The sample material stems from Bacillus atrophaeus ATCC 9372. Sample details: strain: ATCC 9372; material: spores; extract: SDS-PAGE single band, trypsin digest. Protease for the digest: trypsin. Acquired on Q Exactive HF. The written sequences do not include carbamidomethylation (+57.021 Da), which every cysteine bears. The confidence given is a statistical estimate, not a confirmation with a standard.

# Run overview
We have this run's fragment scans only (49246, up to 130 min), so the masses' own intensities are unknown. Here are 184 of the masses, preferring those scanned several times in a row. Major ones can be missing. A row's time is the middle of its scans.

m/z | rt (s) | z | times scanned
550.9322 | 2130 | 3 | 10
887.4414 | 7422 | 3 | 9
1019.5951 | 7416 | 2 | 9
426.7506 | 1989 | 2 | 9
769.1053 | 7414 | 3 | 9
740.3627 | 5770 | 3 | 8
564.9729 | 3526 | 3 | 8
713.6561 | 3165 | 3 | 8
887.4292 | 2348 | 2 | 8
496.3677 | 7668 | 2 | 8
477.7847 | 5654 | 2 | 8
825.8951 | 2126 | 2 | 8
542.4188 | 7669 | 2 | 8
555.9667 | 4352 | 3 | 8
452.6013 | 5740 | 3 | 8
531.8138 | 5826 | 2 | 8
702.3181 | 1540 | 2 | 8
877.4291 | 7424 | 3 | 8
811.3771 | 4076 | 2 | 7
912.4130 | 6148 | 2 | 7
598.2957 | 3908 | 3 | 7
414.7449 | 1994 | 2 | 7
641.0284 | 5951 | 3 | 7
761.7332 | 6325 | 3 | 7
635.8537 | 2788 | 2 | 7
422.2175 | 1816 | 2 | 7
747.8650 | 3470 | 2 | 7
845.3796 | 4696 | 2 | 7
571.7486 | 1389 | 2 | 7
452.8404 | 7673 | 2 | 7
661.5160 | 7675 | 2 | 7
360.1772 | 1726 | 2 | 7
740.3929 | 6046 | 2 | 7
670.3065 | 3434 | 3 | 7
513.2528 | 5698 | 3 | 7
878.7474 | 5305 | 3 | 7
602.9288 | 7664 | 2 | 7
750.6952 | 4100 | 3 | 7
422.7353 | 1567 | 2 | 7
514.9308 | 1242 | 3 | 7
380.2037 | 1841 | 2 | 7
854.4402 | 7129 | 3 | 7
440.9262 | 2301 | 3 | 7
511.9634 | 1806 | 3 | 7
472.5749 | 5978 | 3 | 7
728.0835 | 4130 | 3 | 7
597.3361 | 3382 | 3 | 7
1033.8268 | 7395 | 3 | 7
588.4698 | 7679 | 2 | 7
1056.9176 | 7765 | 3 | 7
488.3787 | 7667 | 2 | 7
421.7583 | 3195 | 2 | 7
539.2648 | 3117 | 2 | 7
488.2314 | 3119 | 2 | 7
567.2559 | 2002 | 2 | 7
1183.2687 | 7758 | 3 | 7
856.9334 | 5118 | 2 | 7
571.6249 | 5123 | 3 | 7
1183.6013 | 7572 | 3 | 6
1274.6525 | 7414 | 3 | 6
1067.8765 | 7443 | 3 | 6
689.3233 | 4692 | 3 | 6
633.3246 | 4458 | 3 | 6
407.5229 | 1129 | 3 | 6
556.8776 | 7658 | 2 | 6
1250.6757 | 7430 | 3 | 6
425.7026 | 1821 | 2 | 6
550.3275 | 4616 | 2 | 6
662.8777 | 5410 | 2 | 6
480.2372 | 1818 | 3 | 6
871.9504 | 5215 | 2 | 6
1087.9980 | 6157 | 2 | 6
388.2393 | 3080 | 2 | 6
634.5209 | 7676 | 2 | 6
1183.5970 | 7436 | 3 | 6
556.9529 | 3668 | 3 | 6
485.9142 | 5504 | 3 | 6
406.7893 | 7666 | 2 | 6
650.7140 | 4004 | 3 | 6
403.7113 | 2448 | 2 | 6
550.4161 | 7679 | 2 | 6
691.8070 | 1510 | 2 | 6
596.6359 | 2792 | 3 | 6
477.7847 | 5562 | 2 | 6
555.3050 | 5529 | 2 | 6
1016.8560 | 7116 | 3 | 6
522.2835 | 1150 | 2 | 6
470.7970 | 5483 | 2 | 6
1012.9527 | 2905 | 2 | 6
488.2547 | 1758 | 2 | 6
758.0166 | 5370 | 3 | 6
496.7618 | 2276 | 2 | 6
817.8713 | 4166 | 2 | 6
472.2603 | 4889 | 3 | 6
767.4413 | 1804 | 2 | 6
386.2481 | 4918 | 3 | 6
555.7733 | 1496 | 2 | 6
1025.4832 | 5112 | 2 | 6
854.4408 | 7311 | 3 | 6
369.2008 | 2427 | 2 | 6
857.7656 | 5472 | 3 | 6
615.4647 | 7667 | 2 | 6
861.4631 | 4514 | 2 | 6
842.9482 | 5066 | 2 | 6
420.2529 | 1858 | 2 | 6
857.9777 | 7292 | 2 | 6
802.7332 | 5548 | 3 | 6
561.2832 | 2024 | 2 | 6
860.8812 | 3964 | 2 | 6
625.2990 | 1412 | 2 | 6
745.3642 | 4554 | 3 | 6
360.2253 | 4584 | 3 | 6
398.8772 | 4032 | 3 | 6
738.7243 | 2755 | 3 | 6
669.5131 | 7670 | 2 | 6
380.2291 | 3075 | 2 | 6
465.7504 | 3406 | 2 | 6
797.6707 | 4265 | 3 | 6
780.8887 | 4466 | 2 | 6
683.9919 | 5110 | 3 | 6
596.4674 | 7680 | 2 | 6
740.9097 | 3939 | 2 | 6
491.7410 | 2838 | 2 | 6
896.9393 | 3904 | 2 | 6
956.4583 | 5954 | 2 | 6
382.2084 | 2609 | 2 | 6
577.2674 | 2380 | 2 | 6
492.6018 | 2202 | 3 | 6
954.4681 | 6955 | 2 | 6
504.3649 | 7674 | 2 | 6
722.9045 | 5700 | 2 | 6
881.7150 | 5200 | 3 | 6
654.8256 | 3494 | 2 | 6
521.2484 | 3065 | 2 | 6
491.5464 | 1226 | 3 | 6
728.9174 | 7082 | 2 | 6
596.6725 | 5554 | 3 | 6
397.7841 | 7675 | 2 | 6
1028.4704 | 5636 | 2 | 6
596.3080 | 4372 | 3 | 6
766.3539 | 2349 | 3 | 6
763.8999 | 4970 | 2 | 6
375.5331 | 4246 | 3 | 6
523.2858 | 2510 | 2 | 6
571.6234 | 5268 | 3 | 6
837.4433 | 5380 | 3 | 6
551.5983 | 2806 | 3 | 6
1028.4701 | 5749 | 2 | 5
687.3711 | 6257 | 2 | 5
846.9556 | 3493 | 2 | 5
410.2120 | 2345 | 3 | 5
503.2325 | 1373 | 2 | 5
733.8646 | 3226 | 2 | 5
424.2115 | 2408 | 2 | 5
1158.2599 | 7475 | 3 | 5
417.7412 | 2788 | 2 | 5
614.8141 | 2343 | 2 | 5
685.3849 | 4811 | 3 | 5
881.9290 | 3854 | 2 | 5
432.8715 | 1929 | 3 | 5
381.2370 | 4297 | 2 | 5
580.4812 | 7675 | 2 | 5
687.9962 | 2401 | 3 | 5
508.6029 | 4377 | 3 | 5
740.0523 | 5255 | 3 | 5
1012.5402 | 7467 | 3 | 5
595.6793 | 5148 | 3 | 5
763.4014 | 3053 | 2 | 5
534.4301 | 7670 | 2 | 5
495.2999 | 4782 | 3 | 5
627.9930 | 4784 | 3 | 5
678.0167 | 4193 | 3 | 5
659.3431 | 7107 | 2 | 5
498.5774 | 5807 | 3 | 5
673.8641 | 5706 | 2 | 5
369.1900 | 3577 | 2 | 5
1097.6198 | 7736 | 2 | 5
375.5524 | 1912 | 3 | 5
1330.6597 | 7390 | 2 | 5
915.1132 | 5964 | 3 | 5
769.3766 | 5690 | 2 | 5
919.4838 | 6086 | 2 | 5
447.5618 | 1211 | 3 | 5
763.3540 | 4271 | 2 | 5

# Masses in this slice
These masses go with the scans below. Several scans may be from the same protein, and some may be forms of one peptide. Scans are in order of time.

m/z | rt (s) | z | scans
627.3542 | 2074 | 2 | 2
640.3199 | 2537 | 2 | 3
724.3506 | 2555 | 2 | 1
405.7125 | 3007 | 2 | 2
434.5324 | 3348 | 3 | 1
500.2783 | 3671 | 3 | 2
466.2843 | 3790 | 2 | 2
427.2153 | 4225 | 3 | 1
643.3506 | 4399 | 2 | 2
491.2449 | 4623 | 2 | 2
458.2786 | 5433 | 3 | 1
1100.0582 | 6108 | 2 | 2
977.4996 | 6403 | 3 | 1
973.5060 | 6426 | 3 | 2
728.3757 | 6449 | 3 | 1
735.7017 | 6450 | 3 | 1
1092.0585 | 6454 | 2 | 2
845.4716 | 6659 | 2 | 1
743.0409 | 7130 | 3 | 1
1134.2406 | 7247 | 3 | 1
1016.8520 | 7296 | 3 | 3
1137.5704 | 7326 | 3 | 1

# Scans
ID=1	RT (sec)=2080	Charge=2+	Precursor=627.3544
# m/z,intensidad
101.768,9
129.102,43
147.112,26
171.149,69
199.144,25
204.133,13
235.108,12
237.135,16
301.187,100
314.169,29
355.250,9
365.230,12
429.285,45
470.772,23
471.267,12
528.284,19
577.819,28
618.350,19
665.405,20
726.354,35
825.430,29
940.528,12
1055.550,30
Peaks accounted for: 147.112 -> y1+ | 204.133 -> y2+ | 301.187 -> y3+ | 429.285 -> y4+ | 665.405 -> y6+ | 940.528 -> y8+ | 470.772 -> y8++ | 1055.550 -> y9+ | 528.284 -> y9++ | 577.819 -> y10++ | 199.144 -> b2+ | 314.169 -> b3+ | 726.354 -> b6+ | 825.430 -> b7+ | 129.102 -> y1-H2O+ | 171.149 -> a2+ | 618.350 -> precursor-H2O++ | 237.135 -> internal HV | 365.230 -> internal HVK
Proposed peptides:
#1 VVDFQHVKPGK, probability 99%

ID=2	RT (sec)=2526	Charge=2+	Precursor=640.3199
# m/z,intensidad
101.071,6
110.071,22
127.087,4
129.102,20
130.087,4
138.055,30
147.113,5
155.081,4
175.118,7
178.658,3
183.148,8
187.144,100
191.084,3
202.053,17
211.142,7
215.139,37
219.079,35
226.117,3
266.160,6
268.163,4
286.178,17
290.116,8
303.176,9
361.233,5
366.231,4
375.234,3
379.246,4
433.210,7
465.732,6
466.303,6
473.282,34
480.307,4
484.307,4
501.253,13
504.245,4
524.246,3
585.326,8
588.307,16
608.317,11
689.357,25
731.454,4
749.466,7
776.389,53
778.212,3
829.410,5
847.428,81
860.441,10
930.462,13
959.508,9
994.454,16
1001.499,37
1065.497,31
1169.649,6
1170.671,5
Peaks accounted for: 175.118 -> y1+ | 303.176 -> y2+ | 473.282 -> y4+ | 588.307 -> y5+ | 689.357 -> y6+ | 776.389 -> y7+ | 847.428 -> y8+ | 994.454 -> y9+ | 1065.497 -> y10+ | 215.139 -> b2+ | 286.178 -> b3+ | 433.210 -> b4+ | 504.245 -> b5+ | 829.410 -> y8-H2O+ | 930.462 -> y9-CH4SO+ | 1001.499 -> y10-CH4SO+ | 524.246 -> y10-H2O++ | 268.163 -> b3-H2O+ | 187.144 -> a2+ | 608.317 -> precursor-CH4SO++ | 191.084 -> internal AM(+15.99)-CO | 219.079 -> internal AM(+15.99) | 290.116 -> internal AM(+15.99)A | 101.071 -> imm(Q)
Proposed peptides:
#1 TIAM(+15.99)ASTDGIQR, probability 99%

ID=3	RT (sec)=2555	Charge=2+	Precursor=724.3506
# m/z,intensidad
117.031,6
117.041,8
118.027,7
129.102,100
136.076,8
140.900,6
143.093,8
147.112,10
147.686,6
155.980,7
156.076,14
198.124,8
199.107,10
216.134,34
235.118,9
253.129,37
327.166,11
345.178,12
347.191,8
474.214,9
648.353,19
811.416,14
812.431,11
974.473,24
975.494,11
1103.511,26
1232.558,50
Peaks accounted for: 147.112 -> y1+ | 347.191 -> y3+ | 648.353 -> y6+ | 811.416 -> y7+ | 974.473 -> y8+ | 1103.511 -> y9+ | 1232.558 -> y10+ | 216.134 -> b2+ | 345.178 -> b3+ | 474.214 -> b4+ | 129.102 -> y1-H2O+ | 198.124 -> b2-H2O+ | 199.107 -> b2-NH3+ | 327.166 -> b3-H2O+ | 136.076 -> imm(Y)
Proposed peptides:
#1 SKEEYYSTLAEK, probability 99%

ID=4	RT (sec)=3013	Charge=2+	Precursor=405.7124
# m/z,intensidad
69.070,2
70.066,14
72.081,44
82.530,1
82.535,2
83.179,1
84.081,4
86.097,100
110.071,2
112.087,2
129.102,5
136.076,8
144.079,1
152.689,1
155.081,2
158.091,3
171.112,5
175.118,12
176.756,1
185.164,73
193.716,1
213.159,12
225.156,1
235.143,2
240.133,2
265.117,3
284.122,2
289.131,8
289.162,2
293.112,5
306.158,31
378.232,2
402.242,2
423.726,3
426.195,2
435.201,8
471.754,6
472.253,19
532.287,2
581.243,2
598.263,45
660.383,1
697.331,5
Peaks accounted for: no assignments
Proposed peptides: unassigned

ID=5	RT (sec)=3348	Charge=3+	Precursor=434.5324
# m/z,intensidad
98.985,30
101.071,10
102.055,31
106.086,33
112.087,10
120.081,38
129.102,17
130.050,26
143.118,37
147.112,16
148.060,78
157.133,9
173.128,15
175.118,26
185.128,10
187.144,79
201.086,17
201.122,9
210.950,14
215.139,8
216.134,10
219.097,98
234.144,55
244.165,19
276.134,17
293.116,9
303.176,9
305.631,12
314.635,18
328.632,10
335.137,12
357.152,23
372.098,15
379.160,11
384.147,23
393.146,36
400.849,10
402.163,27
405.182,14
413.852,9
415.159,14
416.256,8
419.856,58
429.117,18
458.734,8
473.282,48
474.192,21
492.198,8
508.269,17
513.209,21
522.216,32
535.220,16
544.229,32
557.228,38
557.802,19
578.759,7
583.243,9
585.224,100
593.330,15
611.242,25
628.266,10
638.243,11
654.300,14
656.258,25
Peaks accounted for: 175.118 -> y1+ | 303.176 -> y2+ | 416.256 -> y3+ | 473.282 -> y4+ | 544.229 -> y10++ | 400.849 -> y11+++ | 215.139 -> b2+ | 535.220 -> y10-H2O++ | 187.144 -> a2+ | 101.071 -> imm(Q) | 112.087 -> imm(R-NH3)
Proposed peptides:
#1 TIAMASTDGIQR and a calcium ion in place of two protons (+37.947 Da), position not fixed by the fragments, probability 40%

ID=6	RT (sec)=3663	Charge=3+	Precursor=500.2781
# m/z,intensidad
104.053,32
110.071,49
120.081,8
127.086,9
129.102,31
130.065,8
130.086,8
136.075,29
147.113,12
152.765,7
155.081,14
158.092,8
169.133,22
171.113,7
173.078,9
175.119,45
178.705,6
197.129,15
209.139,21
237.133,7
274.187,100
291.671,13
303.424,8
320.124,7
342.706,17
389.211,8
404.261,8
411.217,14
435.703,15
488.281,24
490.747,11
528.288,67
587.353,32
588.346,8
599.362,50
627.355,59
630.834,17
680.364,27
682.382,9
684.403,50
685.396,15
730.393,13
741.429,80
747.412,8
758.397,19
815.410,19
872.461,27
Peaks accounted for: 175.119 -> y1+ | 274.187 -> y2+ | 389.211 -> y3+ | 488.281 -> y4+ | 587.353 -> y5+ | 684.403 -> y6+ | 342.706 -> y6++ | 741.429 -> y7+ | 872.461 -> y8+ | 528.288 -> b5+ | 627.355 -> b6+ | 758.397 -> b7+ | 815.410 -> b8+ | 158.092 -> y1-NH3+ | 599.362 -> a6+ | 127.086 -> internal GP-CO | 155.081 -> internal GP | 169.133 -> internal PV-CO | 197.129 -> internal PV | 104.053 -> imm(M)
Proposed peptides:
#1 GRVSQVMGPVVDVR, probability 99%

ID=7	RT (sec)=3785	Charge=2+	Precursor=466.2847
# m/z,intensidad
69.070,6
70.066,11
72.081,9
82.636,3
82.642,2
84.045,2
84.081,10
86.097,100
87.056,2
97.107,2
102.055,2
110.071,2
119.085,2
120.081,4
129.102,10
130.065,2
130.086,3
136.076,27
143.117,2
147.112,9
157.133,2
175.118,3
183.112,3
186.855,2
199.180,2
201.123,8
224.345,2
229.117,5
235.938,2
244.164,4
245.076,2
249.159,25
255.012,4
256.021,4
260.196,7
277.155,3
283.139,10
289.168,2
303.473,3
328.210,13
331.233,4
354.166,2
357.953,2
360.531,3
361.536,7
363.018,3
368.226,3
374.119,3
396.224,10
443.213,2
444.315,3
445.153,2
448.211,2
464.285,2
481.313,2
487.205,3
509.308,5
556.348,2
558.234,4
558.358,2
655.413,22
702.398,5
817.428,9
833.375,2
Peaks accounted for: 147.112 -> y1+ | 260.196 -> y2+ | 558.358 -> y5+ | 655.413 -> y6+ | 328.210 -> y6++ | 277.155 -> b2+ | 129.102 -> y1-H2O+ | 130.086 -> y1-NH3+ | 249.159 -> a2+ | 283.139 -> internal PGQ | 396.224 -> internal PGQI | 509.308 -> internal PGQII | 70.066 -> imm(P) | 84.045 -> imm(Q-NH3) | 84.081 -> imm(K-NH3) | 86.097 -> imm(L/I) | 136.076 -> imm(Y)
Proposed peptides:
#1 IYPGQIIK, probability 90%
Another precursor seems to contribute: IDEELALK (2+), giving 229.117 -> b2+ | 331.233 -> y3+ | 444.315 -> y4+ | 487.205 -> b4+ | 702.398 -> y6+ | 817.428 -> y7+

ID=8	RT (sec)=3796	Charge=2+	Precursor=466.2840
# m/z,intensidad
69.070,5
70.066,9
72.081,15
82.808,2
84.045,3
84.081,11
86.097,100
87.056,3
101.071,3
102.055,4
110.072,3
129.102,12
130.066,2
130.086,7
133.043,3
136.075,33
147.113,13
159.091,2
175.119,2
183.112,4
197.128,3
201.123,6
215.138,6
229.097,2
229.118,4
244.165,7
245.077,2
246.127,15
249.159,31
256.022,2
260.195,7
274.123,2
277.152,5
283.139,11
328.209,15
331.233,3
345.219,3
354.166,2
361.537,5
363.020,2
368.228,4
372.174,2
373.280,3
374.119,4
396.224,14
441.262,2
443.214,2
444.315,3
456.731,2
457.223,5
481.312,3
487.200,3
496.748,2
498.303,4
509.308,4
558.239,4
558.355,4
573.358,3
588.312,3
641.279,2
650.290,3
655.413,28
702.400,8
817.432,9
The same precursor as scan 7 and at about the same time. Shared peaks include scan 7's b2+, y1+, y2+, y5+, y6+ and y6++.
Peaks accounted for: 147.113 -> y1+ | 260.195 -> y2+ | 373.280 -> y3+ | 558.355 -> y5+ | 655.413 -> y6+ | 328.209 -> y6++ | 277.152 -> b2+ | 129.102 -> y1-H2O+ | 130.086 -> y1-NH3+ | 249.159 -> a2+ | 283.139 -> internal PGQ | 396.224 -> internal PGQI | 509.308 -> internal PGQII | 70.066 -> imm(P) | 84.045 -> imm(Q-NH3) | 84.081 -> imm(K-NH3) | 86.097 -> imm(L/I) | 101.071 -> imm(Q) | 136.075 -> imm(Y)
Proposed peptides:
#1 IYPGQIIK, probability 98%
Another precursor seems to contribute: IDEELALK (2+), giving 229.118 -> b2+ | 331.233 -> y3+ | 444.315 -> y4+ | 487.200 -> b4+ | 573.358 -> y5+ | 702.400 -> y6+ | 817.432 -> y7+

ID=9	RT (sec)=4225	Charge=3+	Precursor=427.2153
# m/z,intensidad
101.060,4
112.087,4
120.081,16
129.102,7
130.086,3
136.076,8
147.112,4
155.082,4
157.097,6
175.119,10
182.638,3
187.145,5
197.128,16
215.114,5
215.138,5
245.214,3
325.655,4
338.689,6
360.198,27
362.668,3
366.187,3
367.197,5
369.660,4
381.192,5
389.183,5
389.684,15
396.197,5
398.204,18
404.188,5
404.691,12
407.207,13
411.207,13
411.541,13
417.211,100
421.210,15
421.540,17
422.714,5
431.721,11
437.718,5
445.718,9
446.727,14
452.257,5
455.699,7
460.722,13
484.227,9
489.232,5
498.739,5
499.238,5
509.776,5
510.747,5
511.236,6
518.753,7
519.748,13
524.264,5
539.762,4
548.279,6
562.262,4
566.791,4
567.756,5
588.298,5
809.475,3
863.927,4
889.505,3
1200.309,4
The same neutral mass as scan 2, at another charge, but 28 min later. Recurring here: that scan's b2+, y1+ and y5+.
Peaks accounted for: 175.119 -> y1+ | 588.298 -> y5+ | 215.138 -> b2+ | 197.128 -> b2-H2O+ | 187.145 -> a2+ | 421.210 -> precursor-H2O+++ | 421.540 -> precursor-NH3+++ | 112.087 -> imm(R-NH3)
Proposed peptides:
#1 TIAM(+15.99)ASTDGIQR, probability 85%

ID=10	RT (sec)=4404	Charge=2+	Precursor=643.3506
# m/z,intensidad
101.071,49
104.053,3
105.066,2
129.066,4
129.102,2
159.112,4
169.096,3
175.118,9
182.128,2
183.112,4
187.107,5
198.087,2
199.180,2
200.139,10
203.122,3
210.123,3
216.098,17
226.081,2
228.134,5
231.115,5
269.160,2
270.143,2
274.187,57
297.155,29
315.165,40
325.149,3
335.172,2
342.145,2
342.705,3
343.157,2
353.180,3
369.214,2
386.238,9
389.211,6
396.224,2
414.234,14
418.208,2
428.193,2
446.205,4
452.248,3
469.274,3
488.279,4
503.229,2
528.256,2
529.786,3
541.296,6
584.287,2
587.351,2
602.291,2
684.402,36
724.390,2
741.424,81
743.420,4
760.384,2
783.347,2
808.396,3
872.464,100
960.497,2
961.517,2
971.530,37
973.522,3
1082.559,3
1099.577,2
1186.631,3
Relative to scan 6, this peptide measures about 213.13 Da lighter. Recurring here: scan 6's y2+, y3+, y4+, y5+, y6+, y6++, y7+ and y8+. Shifted by that mass: scan 6's b5+ to 315.165 (b3+ here), b6+ to 414.234 (b4+ here), b8+ to 602.291 (b6+ here).
Peaks accounted for: 175.118 -> y1+ | 274.187 -> y2+ | 389.211 -> y3+ | 488.279 -> y4+ | 587.351 -> y5+ | 684.402 -> y6+ | 342.705 -> y6++ | 741.424 -> y7+ | 872.464 -> y8+ | 971.530 -> y9+ | 1186.631 -> y11+ | 187.107 -> b2+ | 315.165 -> b3+ | 414.234 -> b4+ | 602.291 -> b6+ | 724.390 -> y7-NH3+ | 1082.559 -> y10-NH3+ | 541.296 -> y10-H2O++ | 169.096 -> b2-H2O+ | 297.155 -> b3-H2O+ | 396.224 -> b4-H2O+ | 584.287 -> b6-H2O+ | 159.112 -> a2+ | 386.238 -> a4+ | 198.087 -> internal SQ-H2O | 200.139 -> internal QV-CO | 203.122 -> internal VM-CO | 216.098 -> internal SQ | 228.134 -> internal QV | 231.115 -> internal VM | 446.205 -> internal SQVM | 101.071 -> imm(Q) | 104.053 -> imm(M)
Proposed peptides:
#1 VSQVMGPVVDVR, probability 99%

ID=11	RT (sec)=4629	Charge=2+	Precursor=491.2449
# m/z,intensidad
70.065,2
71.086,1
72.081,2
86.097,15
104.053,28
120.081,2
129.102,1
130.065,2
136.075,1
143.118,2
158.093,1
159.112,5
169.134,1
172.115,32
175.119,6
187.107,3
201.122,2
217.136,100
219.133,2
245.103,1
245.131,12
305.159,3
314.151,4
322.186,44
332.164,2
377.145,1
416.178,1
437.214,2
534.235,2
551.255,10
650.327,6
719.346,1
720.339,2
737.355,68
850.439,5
Peaks accounted for: 175.119 -> y1+ | 322.186 -> y2+ | 437.214 -> y3+ | 551.255 -> y4+ | 650.327 -> y5+ | 737.355 -> y6+ | 850.439 -> y7+ | 245.131 -> b2+ | 332.164 -> b3+ | 158.093 -> y1-NH3+ | 305.159 -> y2-NH3+ | 719.346 -> y6-H2O+ | 314.151 -> b3-H2O+ | 217.136 -> a2+ | 159.112 -> internal SV-CO | 187.107 -> internal SV | 201.122 -> internal IS | 377.145 -> internal NDF | 416.178 -> internal SVND | 72.081 -> imm(V) | 86.097 -> imm(L/I) | 104.053 -> imm(M) | 120.081 -> imm(F)
Proposed peptides:
#1 MISVNDFR, probability 99%

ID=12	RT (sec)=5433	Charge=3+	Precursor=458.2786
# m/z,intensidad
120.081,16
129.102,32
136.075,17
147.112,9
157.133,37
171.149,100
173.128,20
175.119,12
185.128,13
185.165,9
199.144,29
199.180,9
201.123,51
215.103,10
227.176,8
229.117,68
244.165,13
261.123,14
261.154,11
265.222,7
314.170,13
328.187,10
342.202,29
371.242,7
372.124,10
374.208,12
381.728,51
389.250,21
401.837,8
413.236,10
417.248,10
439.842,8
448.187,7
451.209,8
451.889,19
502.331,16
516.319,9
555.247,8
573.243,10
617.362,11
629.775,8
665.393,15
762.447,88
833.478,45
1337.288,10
Peaks accounted for: 147.112 -> y1+ | 261.154 -> y3+ | 389.250 -> y4+ | 502.331 -> y5+ | 665.393 -> y6+ | 762.447 -> y7+ | 381.728 -> y7++ | 833.478 -> y8+ | 417.248 -> y8++ | 199.144 -> b2+ | 314.170 -> b3+ | 129.102 -> y1-H2O+ | 171.149 -> a2+ | 157.133 -> internal LA-CO | 185.128 -> internal LA | 199.180 -> internal LL-CO | 201.123 -> internal DL-CO | 215.103 -> internal VD | 227.176 -> internal LL | 229.117 -> internal DL | 261.123 -> internal PY | 328.187 -> internal VDL | 342.202 -> internal DLL | 374.208 -> internal PYI | 413.236 -> internal DLLA | 136.075 -> imm(Y)
Proposed peptides:
#1 VVDLLAPYIKGGK, probability 99%

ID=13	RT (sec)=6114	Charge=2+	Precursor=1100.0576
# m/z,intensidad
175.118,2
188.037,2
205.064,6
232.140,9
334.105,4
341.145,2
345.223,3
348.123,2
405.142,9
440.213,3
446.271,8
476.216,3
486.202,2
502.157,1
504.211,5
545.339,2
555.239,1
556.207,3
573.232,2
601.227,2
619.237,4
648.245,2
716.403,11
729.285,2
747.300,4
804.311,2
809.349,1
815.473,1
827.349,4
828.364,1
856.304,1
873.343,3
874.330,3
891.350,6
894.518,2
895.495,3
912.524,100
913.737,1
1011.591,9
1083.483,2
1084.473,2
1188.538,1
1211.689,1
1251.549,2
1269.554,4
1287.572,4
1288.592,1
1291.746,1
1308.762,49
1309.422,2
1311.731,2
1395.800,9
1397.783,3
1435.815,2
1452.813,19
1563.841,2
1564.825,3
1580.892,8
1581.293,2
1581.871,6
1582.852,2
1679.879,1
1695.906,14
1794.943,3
Peaks accounted for: 175.118 -> y1+ | 232.140 -> y2+ | 345.223 -> y3+ | 446.271 -> y4+ | 545.339 -> y5+ | 716.403 -> y7+ | 815.473 -> y8+ | 912.524 -> y9+ | 1011.591 -> y10+ | 1308.762 -> y13+ | 1395.800 -> y14+ | 1452.813 -> y15+ | 1695.906 -> y17+ | 205.064 -> b2+ | 334.105 -> b3+ | 405.142 -> b4+ | 504.211 -> b5+ | 619.237 -> b6+ | 747.300 -> b7+ | 804.311 -> b8+ | 891.350 -> b9+ | 1287.572 -> b13+ | 894.518 -> y9-H2O+ | 895.495 -> y9-NH3+ | 1291.746 -> y13-NH3+ | 1563.841 -> y16-NH3+ | 341.145 -> b4-CH4SO+ | 440.213 -> b5-CH4SO+ | 486.202 -> b5-H2O+ | 555.239 -> b6-CH4SO+ | 601.227 -> b6-H2O+ | 729.285 -> b7-H2O+ | 827.349 -> b9-CH4SO+ | 873.343 -> b9-H2O+ | 874.330 -> b9-NH3+ | 1083.483 -> b11-H2O+ | 476.216 -> a5+ | 348.123 -> internal M(+15.99)EA
Proposed peptides:
#1 GM(+15.99)EAVDQGSPISVPVGNVTLGR, probability 99%

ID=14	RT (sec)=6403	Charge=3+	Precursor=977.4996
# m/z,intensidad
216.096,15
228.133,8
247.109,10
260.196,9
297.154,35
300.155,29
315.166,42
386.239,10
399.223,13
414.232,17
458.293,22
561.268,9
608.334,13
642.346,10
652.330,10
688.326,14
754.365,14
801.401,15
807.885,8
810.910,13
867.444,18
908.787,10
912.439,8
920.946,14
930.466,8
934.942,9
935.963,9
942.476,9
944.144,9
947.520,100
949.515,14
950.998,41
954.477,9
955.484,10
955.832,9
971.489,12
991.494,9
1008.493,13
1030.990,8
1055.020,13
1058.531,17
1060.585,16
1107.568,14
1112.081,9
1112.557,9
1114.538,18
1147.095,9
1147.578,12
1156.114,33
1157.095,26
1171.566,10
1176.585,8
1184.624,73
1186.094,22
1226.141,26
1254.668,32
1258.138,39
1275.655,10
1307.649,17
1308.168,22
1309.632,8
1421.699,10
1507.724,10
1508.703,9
Peaks accounted for: 260.196 -> y2+ | 608.334 -> y5+ | 947.520 -> y8+ | 1060.585 -> y9+ | 1254.668 -> y11+ | 950.998 -> y16++ | 1107.568 -> y19++ | 1156.114 -> y20++ | 1184.624 -> y21++ | 1258.138 -> y22++ | 1307.649 -> y23++ | 315.166 -> b3+ | 414.232 -> b4+ | 561.268 -> b5+ | 642.346 -> b12++ | 934.942 -> b17++ | 991.494 -> b18++ | 942.476 -> y16-NH3++ | 1147.095 -> y20-H2O++ | 1147.578 -> y20-NH3++ | 1226.141 -> y22-CH4SO++ | 297.154 -> b3-H2O+ | 386.239 -> a4+ | 216.096 -> internal SQ | 228.133 -> internal QV | 247.109 -> internal VM(+15.99) | 688.326 -> internal PEIYNA
Proposed peptides:
#1 VSQVM(+15.99)GPVVDVRFEDGHLPEIYNAIK via the M+2 peak, probability 90%

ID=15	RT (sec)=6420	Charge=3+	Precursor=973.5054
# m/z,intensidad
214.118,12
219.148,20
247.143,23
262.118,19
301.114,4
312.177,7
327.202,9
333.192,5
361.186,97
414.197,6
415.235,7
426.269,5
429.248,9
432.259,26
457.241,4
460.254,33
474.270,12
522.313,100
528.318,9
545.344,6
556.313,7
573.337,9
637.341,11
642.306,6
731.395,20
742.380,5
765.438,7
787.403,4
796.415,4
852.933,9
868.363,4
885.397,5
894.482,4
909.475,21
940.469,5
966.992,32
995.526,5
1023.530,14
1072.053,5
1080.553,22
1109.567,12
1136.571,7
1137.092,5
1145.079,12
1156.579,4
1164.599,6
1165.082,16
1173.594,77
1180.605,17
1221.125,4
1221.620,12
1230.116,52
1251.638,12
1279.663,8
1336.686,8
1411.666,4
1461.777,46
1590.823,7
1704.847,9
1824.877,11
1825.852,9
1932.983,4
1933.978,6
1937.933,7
Peaks accounted for: 312.177 -> y2+ | 522.313 -> y4+ | 637.341 -> y5+ | 765.438 -> y6+ | 894.482 -> y7+ | 995.526 -> y8+ | 1109.567 -> y9+ | 1180.605 -> y10+ | 1251.638 -> y11+ | 1461.777 -> y13+ | 731.395 -> y13++ | 1590.823 -> y14+ | 1704.847 -> y15+ | 852.933 -> y15++ | 909.475 -> y16++ | 1932.983 -> y17+ | 966.992 -> y17++ | 1023.530 -> y18++ | 1080.553 -> y19++ | 1145.079 -> y20++ | 1173.594 -> y21++ | 1230.116 -> y22++ | 1279.663 -> y23++ | 1336.686 -> y24++ | 247.143 -> b2+ | 361.186 -> b3+ | 460.254 -> b4+ | 573.337 -> b5+ | 787.403 -> y14-NH3++ | 1072.053 -> y19-NH3++ | 1136.571 -> y20-NH3++ | 1165.082 -> y21-NH3++ | 1221.125 -> y22-H2O++ | 1221.620 -> y22-NH3++ | 556.313 -> b5-NH3+ | 742.380 -> b7-NH3+ | 219.148 -> a2+ | 333.192 -> a3+ | 432.259 -> a4+ | 545.344 -> a5+ | 214.118 -> internal NV | 262.118 -> internal FN | 301.114 -> internal GEN | 327.202 -> internal NVL | 414.197 -> internal LGEN | 474.270 -> internal FNVL | 1933.978 -> y17+ isotope
Proposed peptides:
#1 VFNVLGENIDLNEPLAANTEKDPIHR, probability 99%

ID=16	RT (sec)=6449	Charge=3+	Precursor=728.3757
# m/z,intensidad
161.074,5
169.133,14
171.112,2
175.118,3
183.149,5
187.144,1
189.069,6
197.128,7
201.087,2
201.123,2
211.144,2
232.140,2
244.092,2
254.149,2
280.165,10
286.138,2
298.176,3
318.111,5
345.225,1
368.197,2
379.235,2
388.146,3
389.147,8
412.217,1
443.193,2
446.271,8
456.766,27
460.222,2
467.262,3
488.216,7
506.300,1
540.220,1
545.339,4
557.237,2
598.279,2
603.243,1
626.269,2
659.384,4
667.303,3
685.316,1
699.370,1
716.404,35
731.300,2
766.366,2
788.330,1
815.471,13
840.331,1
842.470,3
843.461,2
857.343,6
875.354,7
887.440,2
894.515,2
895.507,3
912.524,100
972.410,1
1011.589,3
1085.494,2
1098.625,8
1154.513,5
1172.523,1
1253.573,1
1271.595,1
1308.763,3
Relative to scan 13, this peptide measures about 16.00 Da lighter. Shared peaks include that scan's y3+, y4+, y5+, y7+, y8+, y9+, y10+ and y13+. Shifted by that mass: that scan's b2+ to 189.069, b3+ to 318.111, b4+ to 389.147, b5+ to 488.216, b6+ to 603.243.
Peaks accounted for: 175.118 -> y1+ | 232.140 -> y2+ | 345.225 -> y3+ | 446.271 -> y4+ | 545.339 -> y5+ | 659.384 -> y6+ | 716.404 -> y7+ | 815.471 -> y8+ | 912.524 -> y9+ | 456.766 -> y9++ | 1011.589 -> y10+ | 506.300 -> y10++ | 1098.625 -> y11+ | 1308.763 -> y13+ | 189.069 -> b2+ | 318.111 -> b3+ | 389.147 -> b4+ | 488.216 -> b5+ | 603.243 -> b6+ | 731.300 -> b7+ | 788.330 -> b8+ | 875.354 -> b9+ | 972.410 -> b10+ | 1085.494 -> b11+ | 1172.523 -> b12+ | 1271.595 -> b13+ | 699.370 -> y7-NH3+ | 894.515 -> y9-H2O+ | 857.343 -> b9-H2O+ | 1154.513 -> b12-H2O+ | 1253.573 -> b13-H2O+ | 161.074 -> a2+ | 460.222 -> a5+ | 169.133 -> internal VP-CO | 171.112 -> internal AV | 183.149 -> internal PI-CO | 197.128 -> internal VP | 201.087 -> internal EA | 201.123 -> internal IS | 211.144 -> internal PI | 244.092 -> internal DQ | 254.149 -> internal PVG | 280.165 -> internal SPI-H2O | 286.138 -> internal AVD | 298.176 -> internal SPI | 388.146 -> internal DQGS | 467.262 -> internal PVGNV
Proposed peptides:
#1 GMEAVDQGSPISVPVGNVTLGR, probability 99%

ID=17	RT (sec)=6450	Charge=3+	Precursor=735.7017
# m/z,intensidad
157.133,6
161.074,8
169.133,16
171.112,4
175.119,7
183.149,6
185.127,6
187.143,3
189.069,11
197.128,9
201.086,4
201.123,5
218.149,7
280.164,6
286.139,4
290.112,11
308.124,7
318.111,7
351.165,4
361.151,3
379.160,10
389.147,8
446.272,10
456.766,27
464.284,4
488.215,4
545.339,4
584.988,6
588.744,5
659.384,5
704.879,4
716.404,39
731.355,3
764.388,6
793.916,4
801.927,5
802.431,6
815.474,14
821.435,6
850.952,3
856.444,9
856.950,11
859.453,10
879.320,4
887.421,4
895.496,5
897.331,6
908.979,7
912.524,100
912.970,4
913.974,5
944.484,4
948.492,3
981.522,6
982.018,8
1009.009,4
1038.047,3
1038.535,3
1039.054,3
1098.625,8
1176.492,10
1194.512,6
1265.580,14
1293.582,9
Compared with scan 16, the neutral mass is about 21.98 Da heavier. Recurring here: scan 16's y4+, y5+, y6+, y7+, y8+, y9+, y9++ and y11+. Shifted by that mass: that scan's b9+ to 897.331, b12+ to 1194.512, b13+ to 1293.582.
Peaks accounted for: 175.119 -> y1+ | 446.272 -> y4+ | 545.339 -> y5+ | 659.384 -> y6+ | 716.404 -> y7+ | 815.474 -> y8+ | 912.524 -> y9+ | 456.766 -> y9++ | 1098.625 -> y11+ | 859.453 -> y17++ | 908.979 -> y18++ | 1009.009 -> y20++ | 189.069 -> b2+ | 318.111 -> b3+ | 389.147 -> b4+ | 488.215 -> b5+ | 897.331 -> b9+ | 1194.512 -> b12+ | 1293.582 -> b13+ | 895.496 -> y9-NH3+ | 879.320 -> b9-H2O+ | 1176.492 -> b12-H2O+ | 161.074 -> a2+ | 290.112 -> a3+ | 361.151 -> a4+ | 1265.580 -> a13+ | 169.133 -> internal VP-CO | 171.112 -> internal AV | 197.128 -> internal VP | 201.086 -> internal EA | 201.123 -> internal IS | 308.124 -> internal AVD(+21.98)
Proposed peptides:
#1 GMEAVDQGSPISVPVGNVTLGR + a sodium ion in place of a proton (+21.982 Da) (site open), probability 90%

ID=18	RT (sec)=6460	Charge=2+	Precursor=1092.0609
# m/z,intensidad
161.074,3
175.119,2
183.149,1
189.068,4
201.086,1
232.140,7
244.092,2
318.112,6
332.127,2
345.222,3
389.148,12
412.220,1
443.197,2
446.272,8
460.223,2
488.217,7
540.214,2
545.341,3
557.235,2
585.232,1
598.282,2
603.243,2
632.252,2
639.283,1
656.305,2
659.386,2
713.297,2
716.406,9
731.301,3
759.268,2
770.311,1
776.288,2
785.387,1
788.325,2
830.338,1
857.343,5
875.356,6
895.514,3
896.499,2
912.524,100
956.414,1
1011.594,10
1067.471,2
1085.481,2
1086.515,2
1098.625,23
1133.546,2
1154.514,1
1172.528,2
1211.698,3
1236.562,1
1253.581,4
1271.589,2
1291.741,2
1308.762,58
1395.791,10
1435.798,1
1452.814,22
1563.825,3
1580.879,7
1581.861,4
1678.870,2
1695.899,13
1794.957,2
Same neutral mass as scan 16, at another charge and at about the same time. Shared peaks include that scan's y4+, y5+, y6+, y7+, y9+, y10+, y11+ and y13+.
Peaks accounted for: 175.119 -> y1+ | 232.140 -> y2+ | 345.222 -> y3+ | 446.272 -> y4+ | 545.341 -> y5+ | 659.386 -> y6+ | 716.406 -> y7+ | 912.524 -> y9+ | 1011.594 -> y10+ | 1098.625 -> y11+ | 1211.698 -> y12+ | 1308.762 -> y13+ | 1395.791 -> y14+ | 1452.814 -> y15+ | 1580.879 -> y16+ | 1695.899 -> y17+ | 1794.957 -> y18+ | 189.068 -> b2+ | 318.112 -> b3+ | 389.148 -> b4+ | 488.217 -> b5+ | 603.243 -> b6+ | 731.301 -> b7+ | 788.325 -> b8+ | 875.356 -> b9+ | 1085.481 -> b11+ | 1172.528 -> b12+ | 1271.589 -> b13+ | 1291.741 -> y13-NH3+ | 1435.798 -> y15-NH3+ | 1678.870 -> y17-NH3+ | 585.232 -> b6-H2O+ | 713.297 -> b7-H2O+ | 770.311 -> b8-H2O+ | 857.343 -> b9-H2O+ | 1067.471 -> b11-H2O+ | 1154.514 -> b12-H2O+ | 1253.581 -> b13-H2O+ | 161.074 -> a2+ | 460.223 -> a5+ | 201.086 -> internal EA | 244.092 -> internal DQ | 332.127 -> internal MEA
Proposed peptides:
#1 GMEAVDQGSPISVPVGNVTLGR, probability 99%

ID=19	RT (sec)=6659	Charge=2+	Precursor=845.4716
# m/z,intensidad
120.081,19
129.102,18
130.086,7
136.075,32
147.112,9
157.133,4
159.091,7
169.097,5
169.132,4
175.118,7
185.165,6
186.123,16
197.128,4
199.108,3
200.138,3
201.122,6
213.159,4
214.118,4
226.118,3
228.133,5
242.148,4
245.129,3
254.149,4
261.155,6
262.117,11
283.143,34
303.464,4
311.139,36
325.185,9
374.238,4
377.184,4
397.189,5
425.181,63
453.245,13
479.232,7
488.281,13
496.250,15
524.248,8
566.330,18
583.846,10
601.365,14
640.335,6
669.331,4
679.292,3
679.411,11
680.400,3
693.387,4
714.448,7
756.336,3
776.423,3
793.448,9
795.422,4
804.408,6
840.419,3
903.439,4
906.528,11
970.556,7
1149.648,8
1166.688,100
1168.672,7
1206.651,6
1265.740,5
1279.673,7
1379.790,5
Peaks accounted for: 147.112 -> y1+ | 261.155 -> y2+ | 374.238 -> y3+ | 488.281 -> y4+ | 601.365 -> y5+ | 714.448 -> y6+ | 970.556 -> y8+ | 1166.688 -> y10+ | 583.846 -> y10++ | 1379.790 -> y12+ | 311.139 -> b2+ | 425.181 -> b3+ | 524.248 -> b4+ | 129.102 -> y1-H2O+ | 130.086 -> y1-NH3+ | 1149.648 -> y10-NH3+ | 283.143 -> a2+ | 397.189 -> a3+ | 496.250 -> a4+ | 169.132 -> internal VP-CO | 186.123 -> internal NV-CO | 197.128 -> internal VP | 200.138 -> internal VQ-CO | 214.118 -> internal NV | 228.133 -> internal VQ | 242.148 -> internal QI | 262.117 -> internal FN | 325.185 -> internal PVQ | 453.245 -> internal PVQQ | 566.330 -> internal PVQQI | 679.411 -> internal PVQQII | 120.081 -> imm(F) | 136.075 -> imm(Y)
Proposed peptides:
#1 YFNVPVQQIINLNK, probability 99%

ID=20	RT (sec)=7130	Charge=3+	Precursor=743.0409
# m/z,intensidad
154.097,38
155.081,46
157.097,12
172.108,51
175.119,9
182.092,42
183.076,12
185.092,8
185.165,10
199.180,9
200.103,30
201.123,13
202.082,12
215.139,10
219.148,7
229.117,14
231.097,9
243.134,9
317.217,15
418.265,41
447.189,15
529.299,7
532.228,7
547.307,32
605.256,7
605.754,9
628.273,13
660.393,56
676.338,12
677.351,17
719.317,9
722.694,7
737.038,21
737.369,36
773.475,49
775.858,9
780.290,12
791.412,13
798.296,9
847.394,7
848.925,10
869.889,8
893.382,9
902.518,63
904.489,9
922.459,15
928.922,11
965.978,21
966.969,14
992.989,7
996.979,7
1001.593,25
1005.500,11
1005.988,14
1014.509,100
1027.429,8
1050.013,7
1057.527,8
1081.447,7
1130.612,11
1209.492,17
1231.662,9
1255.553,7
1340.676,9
Peaks accounted for: no assignments
Proposed peptides: none found

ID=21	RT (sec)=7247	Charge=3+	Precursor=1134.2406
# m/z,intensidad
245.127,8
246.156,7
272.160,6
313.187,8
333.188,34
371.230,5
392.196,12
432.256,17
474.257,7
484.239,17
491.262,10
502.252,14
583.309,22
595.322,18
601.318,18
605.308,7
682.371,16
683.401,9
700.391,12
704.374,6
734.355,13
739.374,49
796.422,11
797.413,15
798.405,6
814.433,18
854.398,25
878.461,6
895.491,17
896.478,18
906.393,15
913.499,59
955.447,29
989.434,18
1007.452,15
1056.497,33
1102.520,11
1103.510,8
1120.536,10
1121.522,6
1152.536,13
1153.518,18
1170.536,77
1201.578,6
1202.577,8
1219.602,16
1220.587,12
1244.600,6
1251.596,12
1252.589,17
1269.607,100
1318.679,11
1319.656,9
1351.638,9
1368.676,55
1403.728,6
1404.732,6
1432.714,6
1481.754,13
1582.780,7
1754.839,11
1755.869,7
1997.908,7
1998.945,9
Peaks accounted for: 246.156 -> y2+ | 333.188 -> y3+ | 432.256 -> y4+ | 595.322 -> y5+ | 739.374 -> y7+ | 854.398 -> y8+ | 955.447 -> y9+ | 1056.497 -> y10+ | 1170.536 -> y11+ | 1269.607 -> y12+ | 1368.676 -> y13+ | 1481.754 -> y14+ | 1754.839 -> y17+ | 1244.600 -> y23++ | 502.252 -> b5+ | 601.318 -> b6+ | 700.391 -> b7+ | 814.433 -> b8+ | 913.499 -> b9+ | 1152.536 -> y11-H2O+ | 1153.518 -> y11-NH3+ | 1251.596 -> y12-H2O+ | 1252.589 -> y12-NH3+ | 1351.638 -> y13-NH3+ | 484.239 -> b5-H2O+ | 583.309 -> b6-H2O+ | 682.371 -> b7-H2O+ | 796.422 -> b8-H2O+ | 797.413 -> b8-NH3+ | 895.491 -> b9-H2O+ | 896.478 -> b9-NH3+ | 474.257 -> a5+ | 245.127 -> internal PF | 272.160 -> internal TGL | 313.187 -> internal VVN | 371.230 -> internal TGLV | 392.196 -> internal PFF | 491.262 -> internal VPFF | 605.308 -> internal PFFVN | 734.355 -> internal PFFVNE
Proposed peptides:
#1 TETGLVVNVPFFVNEGDTLVVNTTDGSYVSRA, probability 99%

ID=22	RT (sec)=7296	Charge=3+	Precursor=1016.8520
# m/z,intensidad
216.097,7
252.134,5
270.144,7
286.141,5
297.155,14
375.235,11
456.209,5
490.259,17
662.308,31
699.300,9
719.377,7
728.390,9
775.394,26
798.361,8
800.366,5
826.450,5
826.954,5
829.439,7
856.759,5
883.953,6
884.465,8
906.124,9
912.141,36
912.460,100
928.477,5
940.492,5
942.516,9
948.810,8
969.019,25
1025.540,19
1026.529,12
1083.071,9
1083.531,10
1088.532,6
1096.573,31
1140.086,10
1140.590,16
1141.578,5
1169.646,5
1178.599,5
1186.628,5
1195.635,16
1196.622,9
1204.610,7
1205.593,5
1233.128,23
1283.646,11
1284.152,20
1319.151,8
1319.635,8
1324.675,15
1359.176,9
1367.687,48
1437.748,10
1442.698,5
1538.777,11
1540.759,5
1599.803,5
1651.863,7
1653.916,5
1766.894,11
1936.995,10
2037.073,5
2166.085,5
Peaks accounted for: 375.235 -> y3+ | 490.259 -> y4+ | 662.308 -> y6+ | 775.394 -> y7+ | 912.460 -> y8+ | 1025.540 -> y9+ | 1096.573 -> y10+ | 1195.635 -> y11+ | 1324.675 -> y12+ | 1437.748 -> y13+ | 719.377 -> y13++ | 1651.863 -> y15+ | 826.450 -> y15++ | 1766.894 -> y16+ | 883.953 -> y16++ | 940.492 -> y17++ | 1936.995 -> y18+ | 969.019 -> y18++ | 1083.071 -> y20++ | 1140.086 -> y21++ | 1204.610 -> y22++ | 1233.128 -> y23++ | 1283.646 -> y24++ | 1319.151 -> y25++ | 1367.687 -> y26++ | 1178.599 -> y11-NH3+ | 1359.176 -> y26-NH3++ | 297.155 -> b3-H2O+ | 216.097 -> internal SQ | 252.134 -> internal PAT-H2O | 270.144 -> internal PAT | 456.209 -> internal PATGE | 826.954 -> y15++ isotope | 1140.590 -> y21++ isotope | 1284.152 -> y24++ isotope
Proposed peptides:
#1 VSQPATGENEVGIDLTLEVALHLGDDTVR, probability 99%

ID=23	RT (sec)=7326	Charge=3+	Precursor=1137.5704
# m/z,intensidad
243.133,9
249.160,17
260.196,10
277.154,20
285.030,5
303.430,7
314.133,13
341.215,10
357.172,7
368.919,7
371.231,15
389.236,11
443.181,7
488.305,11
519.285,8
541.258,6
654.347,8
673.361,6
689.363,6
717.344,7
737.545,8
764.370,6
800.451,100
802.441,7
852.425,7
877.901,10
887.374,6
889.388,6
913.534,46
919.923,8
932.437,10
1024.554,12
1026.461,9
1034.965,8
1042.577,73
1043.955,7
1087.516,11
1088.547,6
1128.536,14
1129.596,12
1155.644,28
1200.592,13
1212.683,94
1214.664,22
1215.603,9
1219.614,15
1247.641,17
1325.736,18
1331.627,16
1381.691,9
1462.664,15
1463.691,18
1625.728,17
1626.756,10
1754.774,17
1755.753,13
Peaks accounted for: 260.196 -> y2+ | 389.236 -> y3+ | 488.305 -> y4+ | 800.451 -> y7+ | 913.534 -> y8+ | 1042.577 -> y9+ | 1155.644 -> y10+ | 1212.683 -> y11+ | 277.154 -> b2+ | 519.285 -> b4+ | 764.370 -> b6+ | 1087.516 -> b9+ | 1200.592 -> b10+ | 1331.627 -> b11+ | 1462.664 -> b12+ | 1625.728 -> b13+ | 1754.774 -> b14+ | 877.901 -> b14++ | 1128.536 -> b19++ | 371.231 -> y3-H2O+ | 1024.554 -> y9-H2O+ | 932.437 -> b8-H2O+ | 919.923 -> b15-NH3++ | 1034.965 -> b17-NH3++ | 249.160 -> a2+ | 243.133 -> internal LE | 541.258 -> internal PNTVE | 654.347 -> internal PNTVEL
Proposed peptides:
#1 YLLENMSVHIMMYETETLGIELPNTVELK, probability 99%

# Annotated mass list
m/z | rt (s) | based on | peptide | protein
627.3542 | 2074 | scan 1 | VVDFQHVKPGK | efp
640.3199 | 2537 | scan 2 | TIAM(+15.99)ASTDGIQR | atpD
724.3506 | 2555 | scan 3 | SKEEYYSTLAEK | Sugar phosphotransferase enzyme II (A0ABM5M3S2)
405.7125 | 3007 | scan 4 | unassigned | -
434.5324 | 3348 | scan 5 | TIAMASTDGIQR + a calcium ion in place of two protons (+37.947 Da) (site open) (only a guess) | atpD, if the peptide is right
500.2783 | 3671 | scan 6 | GRVSQVMGPVVDVR | atpD
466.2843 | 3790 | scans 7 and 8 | IYPGQIIK | Peptidoglycan binding protein (A0ABN3Z9L0)
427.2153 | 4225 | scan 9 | TIAM(+15.99)ASTDGIQR | atpD
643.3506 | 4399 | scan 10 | VSQVMGPVVDVR | atpD
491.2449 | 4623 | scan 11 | MISVNDFR | efp
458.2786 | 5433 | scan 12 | VVDLLAPYIKGGK | atpD
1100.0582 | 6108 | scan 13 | GM(+15.99)EAVDQGSPISVPVGNVTLGR | atpD
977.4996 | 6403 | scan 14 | VSQVM(+15.99)GPVVDVRFEDGHLPEIYNAIK via the M+2 peak | atpD
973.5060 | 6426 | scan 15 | VFNVLGENIDLNEPLAANTEKDPIHR | atpD
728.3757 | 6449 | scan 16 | GMEAVDQGSPISVPVGNVTLGR | atpD
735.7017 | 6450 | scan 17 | GMEAVDQGSPISVPVGNVTLGR with a sodium ion in place of a proton (+21.982 Da); the site is not settled | atpD
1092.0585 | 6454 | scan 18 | GMEAVDQGSPISVPVGNVTLGR | atpD
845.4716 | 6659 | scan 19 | YFNVPVQQIINLNK | Peptidoglycan binding protein (A0ABN3Z9L0)
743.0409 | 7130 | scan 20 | unassigned | -
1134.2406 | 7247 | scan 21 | TETGLVVNVPFFVNEGDTLVVNTTDGSYVSRA | efp
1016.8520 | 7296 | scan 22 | VSQPATGENEVGIDLTLEVALHLGDDTVR | atpD
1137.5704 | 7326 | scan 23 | YLLENMSVHIMMYETETLGIELPNTVELK | efp

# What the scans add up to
- Scans 1, 11, 21 and 23: 4 peptides of Elongation factor P (efp, A0ABM5LYV7). These scans cover residues 1-8, 22-32, 104-132 and 154-185 of its 185 residues.
- Scans 2, 6, 9, 10, 12, 13, 14, 15, 16, 17, 18 and 22: 8 peptides of ATP synthase subunit beta (atpD, A0ABM5M1Y4). These scans cover residues 4-120 and 141-153 of its 473 residues. Scan 5 may belong here too.
- Scans 7, 8 and 19: 2 peptides of Peptidoglycan binding protein (BATR1942_06720, A0ABN3Z9L0). These scans cover residues 49-62 and 68-75 of its 79 residues.